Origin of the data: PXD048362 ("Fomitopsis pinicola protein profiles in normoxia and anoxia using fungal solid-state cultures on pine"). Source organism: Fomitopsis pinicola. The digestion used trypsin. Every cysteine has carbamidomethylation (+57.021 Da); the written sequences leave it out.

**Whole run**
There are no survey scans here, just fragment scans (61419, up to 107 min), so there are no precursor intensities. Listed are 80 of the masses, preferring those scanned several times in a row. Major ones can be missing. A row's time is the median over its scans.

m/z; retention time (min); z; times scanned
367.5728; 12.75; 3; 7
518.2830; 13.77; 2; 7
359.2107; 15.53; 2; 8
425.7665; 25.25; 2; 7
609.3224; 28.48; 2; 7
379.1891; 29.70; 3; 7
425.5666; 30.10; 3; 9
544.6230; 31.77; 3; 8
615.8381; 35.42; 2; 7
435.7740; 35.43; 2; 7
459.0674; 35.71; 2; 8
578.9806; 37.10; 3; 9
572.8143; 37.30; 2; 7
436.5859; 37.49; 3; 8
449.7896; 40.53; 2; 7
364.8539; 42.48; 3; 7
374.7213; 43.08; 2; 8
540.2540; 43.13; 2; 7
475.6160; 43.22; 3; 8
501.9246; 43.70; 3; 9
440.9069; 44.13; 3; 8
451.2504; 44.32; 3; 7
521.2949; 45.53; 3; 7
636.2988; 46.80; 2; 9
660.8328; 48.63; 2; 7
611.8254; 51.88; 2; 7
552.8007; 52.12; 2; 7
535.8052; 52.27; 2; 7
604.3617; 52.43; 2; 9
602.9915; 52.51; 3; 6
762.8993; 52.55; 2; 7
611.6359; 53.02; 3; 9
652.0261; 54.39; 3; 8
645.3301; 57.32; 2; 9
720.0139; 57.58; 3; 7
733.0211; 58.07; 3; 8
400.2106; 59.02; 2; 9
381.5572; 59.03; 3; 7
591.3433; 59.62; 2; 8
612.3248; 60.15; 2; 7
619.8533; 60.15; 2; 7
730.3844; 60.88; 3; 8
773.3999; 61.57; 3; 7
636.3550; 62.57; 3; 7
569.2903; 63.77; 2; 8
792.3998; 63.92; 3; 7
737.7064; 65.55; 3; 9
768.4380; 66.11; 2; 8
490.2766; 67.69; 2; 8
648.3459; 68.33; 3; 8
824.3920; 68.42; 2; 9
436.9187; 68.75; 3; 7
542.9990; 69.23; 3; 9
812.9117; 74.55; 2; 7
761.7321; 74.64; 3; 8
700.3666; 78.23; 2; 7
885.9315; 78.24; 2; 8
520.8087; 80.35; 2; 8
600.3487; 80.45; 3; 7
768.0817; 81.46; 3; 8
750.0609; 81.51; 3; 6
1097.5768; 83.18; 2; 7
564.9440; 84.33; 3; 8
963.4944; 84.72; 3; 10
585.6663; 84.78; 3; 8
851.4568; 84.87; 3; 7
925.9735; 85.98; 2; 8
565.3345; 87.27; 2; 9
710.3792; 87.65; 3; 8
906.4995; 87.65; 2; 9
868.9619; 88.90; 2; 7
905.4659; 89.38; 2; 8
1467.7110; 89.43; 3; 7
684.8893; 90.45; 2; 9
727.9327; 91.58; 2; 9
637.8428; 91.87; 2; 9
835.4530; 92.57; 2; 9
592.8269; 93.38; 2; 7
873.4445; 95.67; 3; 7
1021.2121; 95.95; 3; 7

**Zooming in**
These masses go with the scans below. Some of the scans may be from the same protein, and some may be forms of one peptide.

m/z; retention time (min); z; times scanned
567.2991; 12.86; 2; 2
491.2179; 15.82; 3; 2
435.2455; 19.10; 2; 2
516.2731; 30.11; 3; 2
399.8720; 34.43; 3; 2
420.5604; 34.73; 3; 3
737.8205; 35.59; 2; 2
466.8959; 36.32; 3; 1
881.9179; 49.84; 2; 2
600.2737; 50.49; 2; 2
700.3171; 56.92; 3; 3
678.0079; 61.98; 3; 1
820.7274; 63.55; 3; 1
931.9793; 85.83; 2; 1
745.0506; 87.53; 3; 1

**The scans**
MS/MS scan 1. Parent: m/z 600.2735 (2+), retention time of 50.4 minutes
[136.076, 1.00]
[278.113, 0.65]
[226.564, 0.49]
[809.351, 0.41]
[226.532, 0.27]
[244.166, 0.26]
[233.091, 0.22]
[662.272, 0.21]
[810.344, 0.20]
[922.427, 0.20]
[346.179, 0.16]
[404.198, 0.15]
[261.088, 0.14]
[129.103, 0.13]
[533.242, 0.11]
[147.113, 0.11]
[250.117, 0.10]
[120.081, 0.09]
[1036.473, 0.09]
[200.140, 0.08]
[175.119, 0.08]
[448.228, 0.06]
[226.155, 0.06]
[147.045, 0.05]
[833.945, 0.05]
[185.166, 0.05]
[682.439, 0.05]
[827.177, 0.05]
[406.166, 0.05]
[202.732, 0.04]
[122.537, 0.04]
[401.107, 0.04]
Interpreted peaks: {"136.076": "imm(Y)", "278.113": "b(2)", "809.351": "y(6)", "244.166": "y(2)", "662.272": "y(5)", "922.427": "y(7)", "404.198": "y(3)", "261.088": "b(2)-NH3", "129.103": "y(1)-H2O", "533.242": "y(4)", "147.113": "y(1)", "250.117": "a(2)", "120.081": "imm(F)", "1036.473": "y(8)", "226.155": "y(2)-H2O"}
What it could be:
1. YNIFEECPK (confident, 99%)
From: T-complex protein 1 subunit eta (FOMPIDRAFT_1022404, S8EJD8, Fomitopsis schrenkii)

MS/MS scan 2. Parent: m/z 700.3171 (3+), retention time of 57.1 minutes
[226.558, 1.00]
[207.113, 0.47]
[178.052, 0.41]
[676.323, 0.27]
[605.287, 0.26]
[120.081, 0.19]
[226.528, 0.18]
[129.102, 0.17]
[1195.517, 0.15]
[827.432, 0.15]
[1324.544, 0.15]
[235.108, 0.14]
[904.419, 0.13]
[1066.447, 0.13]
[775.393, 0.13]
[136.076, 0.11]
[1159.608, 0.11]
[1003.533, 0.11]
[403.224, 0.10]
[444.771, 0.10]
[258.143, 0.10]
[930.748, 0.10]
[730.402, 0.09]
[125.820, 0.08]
Interpreted peaks: {"207.113": "a(2)", "676.323": "y(7)", "605.287": "y(6)", "120.081": "imm(F)", "129.102": "y(1)-H2O", "1195.517": "b(9)", "1324.544": "b(10)", "235.108": "b(2)", "1066.447": "b(8)", "775.393": "y(8)", "136.076": "imm(Y)", "403.224": "y(4)", "258.143": "y(2)-NH3"}
What it could be:
1. SFFSRYDYEEVASDGAQK (probable, 90%)
From: phosphoglucomutase (alpha-D-glucose-1,6-bisphosphate-dependent) (FOMPIDRAFT_1022996, S8EFE5, Fomitopsis schrenkii)

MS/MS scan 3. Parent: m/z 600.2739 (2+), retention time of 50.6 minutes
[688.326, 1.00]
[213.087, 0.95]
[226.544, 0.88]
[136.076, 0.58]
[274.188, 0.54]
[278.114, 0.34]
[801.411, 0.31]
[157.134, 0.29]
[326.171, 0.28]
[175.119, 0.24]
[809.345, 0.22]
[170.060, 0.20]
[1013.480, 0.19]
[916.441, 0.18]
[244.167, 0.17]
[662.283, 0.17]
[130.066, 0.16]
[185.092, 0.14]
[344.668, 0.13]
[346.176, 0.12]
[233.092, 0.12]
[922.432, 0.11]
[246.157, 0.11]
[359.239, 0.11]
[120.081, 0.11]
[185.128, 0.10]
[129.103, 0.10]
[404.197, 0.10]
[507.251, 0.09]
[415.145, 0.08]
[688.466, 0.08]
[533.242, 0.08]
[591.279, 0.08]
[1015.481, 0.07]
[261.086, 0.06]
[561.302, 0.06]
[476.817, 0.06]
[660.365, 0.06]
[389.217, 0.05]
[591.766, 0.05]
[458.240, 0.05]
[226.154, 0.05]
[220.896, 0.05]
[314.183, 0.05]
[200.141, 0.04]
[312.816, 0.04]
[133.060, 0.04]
Same precursor as scan 1 and at about the same time. Recurring here: that scan's b(2), y(2), y(3), y(4), y(5), y(6) and y(7).
Interpreted peaks: {"136.076": "imm(Y)", "278.114": "b(2)", "809.345": "y(6)", "244.167": "y(2)", "662.283": "y(5)", "922.432": "y(7)", "120.081": "imm(F)", "129.103": "y(1)-H2O", "404.197": "y(3)", "533.242": "y(4)", "591.279": "precursor-H2O++", "261.086": "b(2)-NH3", "591.766": "precursor-NH3++", "226.154": "y(2)-H2O"}
What it could be:
1. YNIFEECPK (confident, 99%)
From: T-complex protein 1 subunit eta (FOMPIDRAFT_1022404, S8EJD8, Fomitopsis schrenkii)
Looks chimeric with: ALPDLPSDDVR [z=2] - y(1) 175.119, b(2) 185.128, y(2) 274.188, y(3) 389.217, y(6) 688.326, y(7) 801.411, y(8) 916.441

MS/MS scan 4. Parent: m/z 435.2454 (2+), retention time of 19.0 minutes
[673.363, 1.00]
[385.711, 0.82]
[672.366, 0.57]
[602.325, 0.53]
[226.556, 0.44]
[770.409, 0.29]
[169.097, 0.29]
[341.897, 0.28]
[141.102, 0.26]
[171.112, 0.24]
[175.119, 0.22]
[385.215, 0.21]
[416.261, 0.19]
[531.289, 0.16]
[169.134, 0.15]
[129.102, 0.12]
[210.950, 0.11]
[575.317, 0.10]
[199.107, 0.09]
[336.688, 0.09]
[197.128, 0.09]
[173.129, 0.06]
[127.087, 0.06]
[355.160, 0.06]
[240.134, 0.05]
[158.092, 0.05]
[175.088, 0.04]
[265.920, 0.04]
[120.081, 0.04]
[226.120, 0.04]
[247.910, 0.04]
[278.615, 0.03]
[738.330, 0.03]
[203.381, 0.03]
Interpreted peaks: {"673.363": "y(6)", "385.711": "y(7)++", "602.325": "y(5)", "770.409": "y(7)", "169.097": "PA internal", "141.102": "PA-CO internal", "175.119": "y(1)", "416.261": "y(3)", "531.289": "y(4)", "169.134": "a(2)", "197.128": "b(2)", "355.160": "PAAD internal", "240.134": "PAA internal", "158.092": "y(1)-NH3"}
What it could be:
1. VPAADLQR (confident, 99%)
From: T-complex protein 1 subunit eta (FOMPIDRAFT_1022404, S8EJD8, Fomitopsis schrenkii)

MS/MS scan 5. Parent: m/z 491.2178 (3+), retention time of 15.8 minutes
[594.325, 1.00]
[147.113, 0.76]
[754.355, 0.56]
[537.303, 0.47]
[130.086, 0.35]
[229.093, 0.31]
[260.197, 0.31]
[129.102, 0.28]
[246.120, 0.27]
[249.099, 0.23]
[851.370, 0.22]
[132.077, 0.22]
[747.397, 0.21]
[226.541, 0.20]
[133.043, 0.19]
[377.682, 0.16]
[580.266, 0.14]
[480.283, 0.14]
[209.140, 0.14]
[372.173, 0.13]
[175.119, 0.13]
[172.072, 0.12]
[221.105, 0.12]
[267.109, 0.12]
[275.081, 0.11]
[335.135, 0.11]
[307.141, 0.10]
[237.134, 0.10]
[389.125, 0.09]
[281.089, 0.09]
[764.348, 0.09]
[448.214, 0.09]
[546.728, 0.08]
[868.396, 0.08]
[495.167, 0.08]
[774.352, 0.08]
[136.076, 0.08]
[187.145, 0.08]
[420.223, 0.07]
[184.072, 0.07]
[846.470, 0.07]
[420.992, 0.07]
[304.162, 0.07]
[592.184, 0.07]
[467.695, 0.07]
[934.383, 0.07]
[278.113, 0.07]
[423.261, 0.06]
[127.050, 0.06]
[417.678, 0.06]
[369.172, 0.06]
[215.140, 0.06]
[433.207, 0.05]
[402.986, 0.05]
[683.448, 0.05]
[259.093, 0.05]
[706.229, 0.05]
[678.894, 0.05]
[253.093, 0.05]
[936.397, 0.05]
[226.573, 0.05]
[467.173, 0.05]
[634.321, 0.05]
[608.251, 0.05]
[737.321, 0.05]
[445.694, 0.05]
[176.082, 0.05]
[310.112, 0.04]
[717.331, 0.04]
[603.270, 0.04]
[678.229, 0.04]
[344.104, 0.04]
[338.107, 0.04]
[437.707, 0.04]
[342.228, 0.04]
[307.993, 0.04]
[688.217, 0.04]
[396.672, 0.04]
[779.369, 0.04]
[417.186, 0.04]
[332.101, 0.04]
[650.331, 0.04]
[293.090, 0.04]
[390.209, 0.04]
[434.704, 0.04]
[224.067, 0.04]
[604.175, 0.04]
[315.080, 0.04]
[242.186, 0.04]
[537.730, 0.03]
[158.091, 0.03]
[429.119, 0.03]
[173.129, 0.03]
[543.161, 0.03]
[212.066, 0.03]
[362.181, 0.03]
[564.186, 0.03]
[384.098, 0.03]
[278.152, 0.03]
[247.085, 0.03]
Interpreted peaks: {"249.099": "b(2)-H2O", "133.043": "imm(C(cam))", "580.266": "y(4)", "175.119": "y(1)", "267.109": "b(2)", "546.728": "y(9)++", "774.352": "y(6)", "304.162": "y(2)", "467.695": "y(7)++", "934.383": "y(7)", "433.207": "y(3)", "717.331": "y(5)", "603.270": "y(10)++", "537.730": "y(9)-H2O++", "158.091": "y(1)-NH3", "362.181": "b(3)-H2O"}
What it could be:
1. EHLGTCGHFEER (probable, 90%)
From: T-complex protein 1 subunit eta (FOMPIDRAFT_1022404, S8EJD8, Fomitopsis schrenkii)
Looks chimeric with: GGNCGGGYIK [z=2] - y(1) 147.113, b(3) 229.093, y(2) 260.197, b(4) 389.125, y(3) 423.261, y(4) 480.283, y(5) 537.303, y(6) 594.325, y(7) 754.355, y(8) 868.396

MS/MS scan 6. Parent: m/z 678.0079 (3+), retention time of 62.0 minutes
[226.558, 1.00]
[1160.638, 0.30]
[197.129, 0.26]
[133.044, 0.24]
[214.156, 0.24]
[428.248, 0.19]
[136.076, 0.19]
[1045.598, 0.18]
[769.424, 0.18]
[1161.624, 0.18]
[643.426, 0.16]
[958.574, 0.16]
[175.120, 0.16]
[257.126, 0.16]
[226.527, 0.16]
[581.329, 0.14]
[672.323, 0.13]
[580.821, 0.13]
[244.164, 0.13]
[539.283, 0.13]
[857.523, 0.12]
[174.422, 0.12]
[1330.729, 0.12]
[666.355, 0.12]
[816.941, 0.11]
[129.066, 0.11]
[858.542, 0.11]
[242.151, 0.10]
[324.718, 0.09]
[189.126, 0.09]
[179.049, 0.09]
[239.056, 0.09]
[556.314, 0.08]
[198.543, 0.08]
Interpreted peaks: {"1160.638": "y(10)", "133.044": "imm(C(cam))", "214.156": "a(2)", "1045.598": "y(9)", "643.426": "y(5)", "958.574": "y(8)", "175.120": "y(1)", "580.821": "y(10)++", "857.523": "y(7)", "1330.729": "y(12)", "242.151": "b(2)"}
What it could be:
1. QICDNAGLDSTDVLNKLR (possible, 45%)
2. QICDNAGIDSTDVLNKLR (possible, 45%)
From: T-complex protein 1 subunit eta (FOMPIDRAFT_1022404, S8EJD8, Fomitopsis schrenkii)

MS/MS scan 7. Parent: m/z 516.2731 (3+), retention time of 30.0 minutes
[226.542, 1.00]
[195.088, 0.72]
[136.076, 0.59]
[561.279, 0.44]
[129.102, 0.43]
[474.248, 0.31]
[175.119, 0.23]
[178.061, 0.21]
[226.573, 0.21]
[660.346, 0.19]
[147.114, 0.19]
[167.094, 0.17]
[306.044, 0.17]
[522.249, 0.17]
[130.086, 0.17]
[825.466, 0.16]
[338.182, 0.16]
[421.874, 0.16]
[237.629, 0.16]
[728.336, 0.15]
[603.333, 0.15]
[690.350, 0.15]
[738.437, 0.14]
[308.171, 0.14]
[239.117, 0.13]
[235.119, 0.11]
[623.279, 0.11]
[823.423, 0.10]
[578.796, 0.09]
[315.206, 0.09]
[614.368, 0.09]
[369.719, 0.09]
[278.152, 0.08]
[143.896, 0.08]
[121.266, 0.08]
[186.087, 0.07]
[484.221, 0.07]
Interpreted peaks: {"195.088": "b(2)", "129.102": "y(1)-H2O", "147.114": "y(1)", "167.094": "a(2)", "522.249": "b(10)++", "130.086": "y(1)-NH3", "825.466": "y(7)", "738.437": "y(6)", "308.171": "b(3)", "623.279": "b(6)", "578.796": "b(11)++", "369.719": "y(6)++", "278.152": "y(2)"}
What it could be:
1. GHIEEGVSPHIIMK (confident, 99%)
From: T-complex protein 1 subunit eta (FOMPIDRAFT_1022404, S8EJD8, Fomitopsis schrenkii)

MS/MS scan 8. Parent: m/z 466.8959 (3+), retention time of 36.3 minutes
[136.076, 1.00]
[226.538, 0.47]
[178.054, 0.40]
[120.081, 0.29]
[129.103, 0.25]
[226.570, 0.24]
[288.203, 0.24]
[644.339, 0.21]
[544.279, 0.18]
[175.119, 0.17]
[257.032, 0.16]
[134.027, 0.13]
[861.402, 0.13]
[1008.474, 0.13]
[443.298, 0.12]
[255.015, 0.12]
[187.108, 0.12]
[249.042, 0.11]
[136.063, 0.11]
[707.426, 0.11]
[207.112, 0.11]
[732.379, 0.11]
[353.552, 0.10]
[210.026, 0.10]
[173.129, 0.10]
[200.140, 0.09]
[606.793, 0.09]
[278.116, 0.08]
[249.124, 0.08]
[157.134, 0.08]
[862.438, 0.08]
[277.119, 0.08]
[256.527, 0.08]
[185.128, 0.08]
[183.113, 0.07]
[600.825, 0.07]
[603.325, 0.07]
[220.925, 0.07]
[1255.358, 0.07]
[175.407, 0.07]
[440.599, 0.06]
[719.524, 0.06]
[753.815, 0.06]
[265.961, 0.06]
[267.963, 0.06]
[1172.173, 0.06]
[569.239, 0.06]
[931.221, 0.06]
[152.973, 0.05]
Against scan 3, the neutral mass is about 199.13 Da heavier. The peaks in common include scan 3's b(2). Shifted by that mass: that scan's y(2) to 443.298 (y(4) here), y(3) to 603.325 (y(5) here), y(4) to 732.379 (y(6) here), y(5) to 861.402 (y(7) here), y(6) to 1008.474 (y(8) here).
Interpreted peaks: {"136.076": "imm(Y)", "120.081": "imm(F)", "129.103": "y(1)-H2O", "861.402": "y(7)", "1008.474": "y(8)", "443.298": "y(4)", "732.379": "y(6)", "200.140": "y(2)-H2O", "278.116": "b(2)", "603.325": "y(5)"}
What it could be:
1. YNIFEECPKAK (confident, 99%)
From: T-complex protein 1 subunit eta (FOMPIDRAFT_1022404, S8EJD8, Fomitopsis schrenkii)

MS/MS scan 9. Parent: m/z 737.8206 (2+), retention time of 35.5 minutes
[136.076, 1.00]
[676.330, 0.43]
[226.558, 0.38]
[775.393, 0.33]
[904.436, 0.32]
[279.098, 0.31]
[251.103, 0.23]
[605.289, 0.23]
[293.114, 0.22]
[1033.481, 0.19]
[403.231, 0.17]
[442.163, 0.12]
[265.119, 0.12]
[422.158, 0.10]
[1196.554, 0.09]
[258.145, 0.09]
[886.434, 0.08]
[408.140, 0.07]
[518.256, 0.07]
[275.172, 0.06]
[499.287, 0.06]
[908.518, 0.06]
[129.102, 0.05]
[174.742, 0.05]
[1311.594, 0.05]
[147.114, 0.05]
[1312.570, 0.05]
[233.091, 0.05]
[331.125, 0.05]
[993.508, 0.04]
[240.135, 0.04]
Relative to scan 2, the neutral mass is about 624.30 Da lighter. Recurring here: scan 2's y(4), y(6), y(7) and y(8).
Interpreted peaks: {"136.076": "imm(Y)", "676.330": "y(7)", "775.393": "y(8)", "904.436": "y(9)", "279.098": "b(2)", "251.103": "a(2)", "605.289": "y(6)", "293.114": "YE internal", "1033.481": "y(10)", "403.231": "y(4)", "442.163": "b(3)", "265.119": "YE-CO internal", "422.158": "YEE internal", "1196.554": "y(11)", "258.145": "y(2)-NH3", "886.434": "y(9)-H2O", "408.140": "DYE internal", "518.256": "y(5)", "275.172": "y(2)", "129.102": "y(1)-H2O", "1311.594": "y(12)", "147.114": "y(1)", "331.125": "ASDG internal"}
What it could be:
1. YDYEEVASDGAQK (confident, 99%)
From: phosphoglucomutase (alpha-D-glucose-1,6-bisphosphate-dependent) (FOMPIDRAFT_1022996, S8EFE5, Fomitopsis schrenkii)

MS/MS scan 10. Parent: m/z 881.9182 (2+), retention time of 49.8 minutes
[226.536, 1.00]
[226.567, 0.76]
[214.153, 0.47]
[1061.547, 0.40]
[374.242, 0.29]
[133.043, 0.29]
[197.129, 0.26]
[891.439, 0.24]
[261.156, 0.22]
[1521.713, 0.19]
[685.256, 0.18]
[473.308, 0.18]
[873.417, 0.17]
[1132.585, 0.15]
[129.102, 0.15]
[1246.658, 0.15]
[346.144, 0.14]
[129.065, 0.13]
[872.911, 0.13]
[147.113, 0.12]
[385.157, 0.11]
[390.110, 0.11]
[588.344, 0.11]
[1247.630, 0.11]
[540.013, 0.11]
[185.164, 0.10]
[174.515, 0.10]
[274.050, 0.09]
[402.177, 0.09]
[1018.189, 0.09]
Interpreted peaks: {"214.153": "a(2)", "1061.547": "y(10)", "374.242": "y(3)", "133.043": "imm(C(cam))", "891.439": "y(8)", "261.156": "y(2)", "685.256": "b(6)-NH3", "473.308": "y(4)", "873.417": "precursor-H2O++ isotope", "1132.585": "y(11)", "129.102": "y(1)-H2O", "129.065": "AG internal", "872.911": "precursor-H2O++", "147.113": "y(1)", "385.157": "b(3)-NH3", "390.110": "CDN internal", "588.344": "y(5)", "402.177": "b(3)"}
What it could be:
1. QICDNAGLDSTDVLNK (possible, 50%)
2. QICDNAGIDSTDVLNK (possible, 50%)
From: T-complex protein 1 subunit eta (FOMPIDRAFT_1022404, S8EJD8, Fomitopsis schrenkii)

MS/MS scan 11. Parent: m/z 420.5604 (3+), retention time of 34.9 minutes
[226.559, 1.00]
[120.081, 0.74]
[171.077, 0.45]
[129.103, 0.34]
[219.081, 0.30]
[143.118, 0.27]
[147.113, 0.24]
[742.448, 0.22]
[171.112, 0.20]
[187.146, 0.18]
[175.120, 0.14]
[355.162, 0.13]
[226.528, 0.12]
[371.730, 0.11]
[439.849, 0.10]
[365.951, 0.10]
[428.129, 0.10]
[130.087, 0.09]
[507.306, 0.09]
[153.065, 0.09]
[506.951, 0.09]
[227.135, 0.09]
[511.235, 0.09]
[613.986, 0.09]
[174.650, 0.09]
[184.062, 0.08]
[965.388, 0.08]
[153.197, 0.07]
Interpreted peaks: -
What it could be: unidentified

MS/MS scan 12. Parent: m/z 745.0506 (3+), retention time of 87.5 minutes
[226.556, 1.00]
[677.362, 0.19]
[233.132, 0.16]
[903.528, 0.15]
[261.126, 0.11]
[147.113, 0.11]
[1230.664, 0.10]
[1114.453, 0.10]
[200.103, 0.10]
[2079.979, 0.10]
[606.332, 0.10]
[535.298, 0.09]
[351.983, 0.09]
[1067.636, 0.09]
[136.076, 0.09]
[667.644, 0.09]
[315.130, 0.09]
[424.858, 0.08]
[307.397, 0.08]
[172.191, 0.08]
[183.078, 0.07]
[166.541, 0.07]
Interpreted peaks: {"677.362": "y(6)", "903.528": "y(8)", "147.113": "y(1)", "1114.453": "b(12)-H2O", "200.103": "b(2)", "606.332": "y(5)", "535.298": "y(4)", "315.130": "b(3)", "183.078": "b(2)-NH3"}
What it could be:
1. AQDAEVGDGTTSVVLLAAQM[+15.9949]LK (probable, 90%)
From: T-complex protein 1 subunit eta (FOMPIDRAFT_1022404, S8EJD8, Fomitopsis schrenkii)

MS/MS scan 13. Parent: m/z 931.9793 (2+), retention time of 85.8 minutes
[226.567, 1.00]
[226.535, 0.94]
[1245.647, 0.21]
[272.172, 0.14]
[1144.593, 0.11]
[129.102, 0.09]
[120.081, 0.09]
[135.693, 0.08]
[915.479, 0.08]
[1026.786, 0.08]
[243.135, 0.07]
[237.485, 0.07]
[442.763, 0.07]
Interpreted peaks: {"1245.647": "y(12)", "272.172": "y(2)", "1144.593": "y(11)", "120.081": "imm(F)", "915.479": "y(9)", "243.135": "b(2)"}
What it could be:
1. ELFDITQTIDTSGAVPR (probable, 90%)
From: Leo1-domain-containing protein (DAEQUDRAFT_770889, A0A165KH64, Daedalea quercina)

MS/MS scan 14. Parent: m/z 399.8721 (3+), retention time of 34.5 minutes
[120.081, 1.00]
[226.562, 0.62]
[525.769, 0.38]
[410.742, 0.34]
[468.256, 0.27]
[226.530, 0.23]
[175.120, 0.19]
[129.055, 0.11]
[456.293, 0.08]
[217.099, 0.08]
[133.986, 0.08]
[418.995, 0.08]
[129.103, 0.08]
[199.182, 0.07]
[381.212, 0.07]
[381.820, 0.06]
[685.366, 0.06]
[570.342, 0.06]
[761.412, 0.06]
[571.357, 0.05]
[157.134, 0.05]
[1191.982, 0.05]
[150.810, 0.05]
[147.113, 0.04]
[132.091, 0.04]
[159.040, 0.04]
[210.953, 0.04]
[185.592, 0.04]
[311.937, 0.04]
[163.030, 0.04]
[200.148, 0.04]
Interpreted peaks: {"120.081": "imm(F)", "525.769": "y(9)++", "410.742": "y(7)++", "468.256": "y(8)++", "175.120": "y(1)"}
What it could be:
1. FDDGSRVVFR (probable, 90%)
From: phosphoglucomutase (alpha-D-glucose-1,6-bisphosphate-dependent) (FOMPIDRAFT_1022996, S8EFE5, Fomitopsis schrenkii)

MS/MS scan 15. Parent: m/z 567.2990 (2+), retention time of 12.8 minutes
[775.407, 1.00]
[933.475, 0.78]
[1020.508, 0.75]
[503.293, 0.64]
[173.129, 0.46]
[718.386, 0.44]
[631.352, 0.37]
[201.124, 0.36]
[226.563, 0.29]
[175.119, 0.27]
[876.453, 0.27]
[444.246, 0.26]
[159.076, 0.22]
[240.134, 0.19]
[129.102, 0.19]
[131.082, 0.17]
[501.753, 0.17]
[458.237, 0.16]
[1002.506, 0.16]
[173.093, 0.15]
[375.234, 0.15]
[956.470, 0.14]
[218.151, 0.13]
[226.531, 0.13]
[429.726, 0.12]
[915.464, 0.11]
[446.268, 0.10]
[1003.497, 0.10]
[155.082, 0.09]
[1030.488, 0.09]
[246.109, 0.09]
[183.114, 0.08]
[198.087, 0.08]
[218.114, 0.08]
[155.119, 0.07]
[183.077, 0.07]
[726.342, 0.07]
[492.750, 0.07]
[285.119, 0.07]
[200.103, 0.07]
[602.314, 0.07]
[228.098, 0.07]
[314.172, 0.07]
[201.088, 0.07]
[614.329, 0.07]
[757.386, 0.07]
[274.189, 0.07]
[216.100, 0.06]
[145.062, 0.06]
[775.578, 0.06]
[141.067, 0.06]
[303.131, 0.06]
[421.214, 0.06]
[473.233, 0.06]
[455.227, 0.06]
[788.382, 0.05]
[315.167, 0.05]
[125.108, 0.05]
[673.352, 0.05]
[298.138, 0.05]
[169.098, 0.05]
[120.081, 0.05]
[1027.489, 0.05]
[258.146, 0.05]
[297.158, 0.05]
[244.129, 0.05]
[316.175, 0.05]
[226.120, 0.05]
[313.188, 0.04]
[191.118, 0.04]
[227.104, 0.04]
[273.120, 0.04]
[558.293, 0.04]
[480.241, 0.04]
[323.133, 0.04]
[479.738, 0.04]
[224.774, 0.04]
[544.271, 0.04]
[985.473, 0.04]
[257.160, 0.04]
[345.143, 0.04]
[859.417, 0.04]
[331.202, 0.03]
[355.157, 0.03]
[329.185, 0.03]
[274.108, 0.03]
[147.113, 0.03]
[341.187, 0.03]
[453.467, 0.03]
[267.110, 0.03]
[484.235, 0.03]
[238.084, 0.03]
Interpreted peaks: {"775.407": "y(8)", "933.475": "y(10)", "1020.508": "y(11)", "503.293": "y(5)", "173.129": "a(2)", "718.386": "y(7)", "631.352": "y(6)", "201.124": "b(2)", "175.119": "y(1)", "876.453": "y(9)", "159.076": "GT internal", "240.134": "b(3)-H2O", "131.082": "GT-CO internal", "501.753": "y(11)-H2O++", "458.237": "y(10)-H2O++", "173.093": "AT internal", "375.234": "y(3)", "429.726": "y(9)-H2O++", "915.464": "y(10)-H2O", "446.268": "y(4)", "155.082": "AT-H2O internal", "246.109": "SGT internal", "183.114": "b(2)-H2O", "198.087": "SQ-H2O internal", "228.098": "SGT-H2O internal", "614.329": "y(6)-NH3", "274.189": "y(2)", "216.100": "SQ internal", "145.062": "SG internal", "141.067": "GT-H2O internal", "303.131": "SGTG internal", "258.146": "b(3)", "273.120": "GSQ internal", "558.293": "precursor-H2O++", "257.160": "y(2)-NH3"}
What it could be:
1. LSGTGSQGATVR (confident, 99%)
From: phosphoglucomutase (alpha-D-glucose-1,6-bisphosphate-dependent) (FOMPIDRAFT_1022996, S8EFE5, Fomitopsis schrenkii)

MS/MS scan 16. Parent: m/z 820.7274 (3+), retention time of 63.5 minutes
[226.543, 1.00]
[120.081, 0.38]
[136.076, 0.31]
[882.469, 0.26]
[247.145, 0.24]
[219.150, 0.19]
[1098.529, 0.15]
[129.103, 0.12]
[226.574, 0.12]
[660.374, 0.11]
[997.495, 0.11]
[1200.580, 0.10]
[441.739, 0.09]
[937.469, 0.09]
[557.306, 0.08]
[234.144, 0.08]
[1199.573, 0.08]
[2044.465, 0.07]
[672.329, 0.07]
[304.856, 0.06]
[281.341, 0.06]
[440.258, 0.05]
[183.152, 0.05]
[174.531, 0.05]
Interpreted peaks: {"120.081": "imm(F)", "136.076": "imm(Y)", "882.469": "y(8)", "247.145": "b(2)", "219.150": "a(2)", "1098.529": "y(10)", "129.103": "y(1)-H2O", "660.374": "b(6)", "997.495": "y(9)", "1200.580": "b(10) isotope", "441.739": "y(8)++", "937.469": "b(8)", "557.306": "y(5)", "234.144": "y(2)", "1199.573": "b(10)", "672.329": "y(6)"}
What it could be:
1. FVVKDAYNFDYTDPIDHSVSK (confident, 99%)
From: phosphoglucomutase (alpha-D-glucose-1,6-bisphosphate-dependent) (FOMPIDRAFT_1022996, S8EFE5, Fomitopsis schrenkii)

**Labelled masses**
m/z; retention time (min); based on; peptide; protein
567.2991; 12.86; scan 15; LSGTGSQGATVR; phosphoglucomutase (alpha-D-glucose-1,6-bisphosphate-dependent) (S8EFE5)
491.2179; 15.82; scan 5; EHLGTCGHFEER; T-complex protein 1 subunit eta (S8EJD8)
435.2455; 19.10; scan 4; VPAADLQR; T-complex protein 1 subunit eta (S8EJD8)
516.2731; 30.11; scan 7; GHIEEGVSPHIIMK; T-complex protein 1 subunit eta (S8EJD8)
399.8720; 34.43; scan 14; FDDGSRVVFR; phosphoglucomutase (alpha-D-glucose-1,6-bisphosphate-dependent) (S8EFE5)
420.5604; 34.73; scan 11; unknown; -
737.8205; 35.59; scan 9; YDYEEVASDGAQK; phosphoglucomutase (alpha-D-glucose-1,6-bisphosphate-dependent) (S8EFE5)
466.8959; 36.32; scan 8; YNIFEECPKAK; T-complex protein 1 subunit eta (S8EJD8)
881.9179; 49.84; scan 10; QICDNAGLDSTDVLNK (I or L uncertain); T-complex protein 1 subunit eta (S8EJD8)
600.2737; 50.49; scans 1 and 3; YNIFEECPK; T-complex protein 1 subunit eta (S8EJD8)
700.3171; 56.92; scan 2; SFFSRYDYEEVASDGAQK; phosphoglucomutase (alpha-D-glucose-1,6-bisphosphate-dependent) (S8EFE5)
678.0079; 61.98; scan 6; QICDNAGLDSTDVLNKLR (I or L uncertain); T-complex protein 1 subunit eta (S8EJD8)
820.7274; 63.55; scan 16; FVVKDAYNFDYTDPIDHSVSK; phosphoglucomutase (alpha-D-glucose-1,6-bisphosphate-dependent) (S8EFE5)
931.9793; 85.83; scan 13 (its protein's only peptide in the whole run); ELFDITQTIDTSGAVPR; Leo1-domain-containing protein (A0A165KH64) (rests on one peptide)
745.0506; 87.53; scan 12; AQDAEVGDGTTSVVLLAAQM[+15.9949]LK; T-complex protein 1 subunit eta (S8EJD8)

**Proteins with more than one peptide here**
- Scans 1, 3, 4, 5, 6, 7, 8, 10 and 12: 8 peptides of T-complex protein 1 subunit eta (FOMPIDRAFT_1022404, S8EJD8, Fomitopsis schrenkii). These scans cover residues 90-111, 115-128, 320-327, 346-357, 364-374 and 454-471 of its 560 residues.
- Scans 2, 9, 14, 15 and 16: 5 peptides of phosphoglucomutase (alpha-D-glucose-1,6-bisphosphate-dependent) (FOMPIDRAFT_1022996, S8EFE5, Fomitopsis schrenkii). These scans cover residues 422-439, 467-487 and 495-516 of its 566 residues.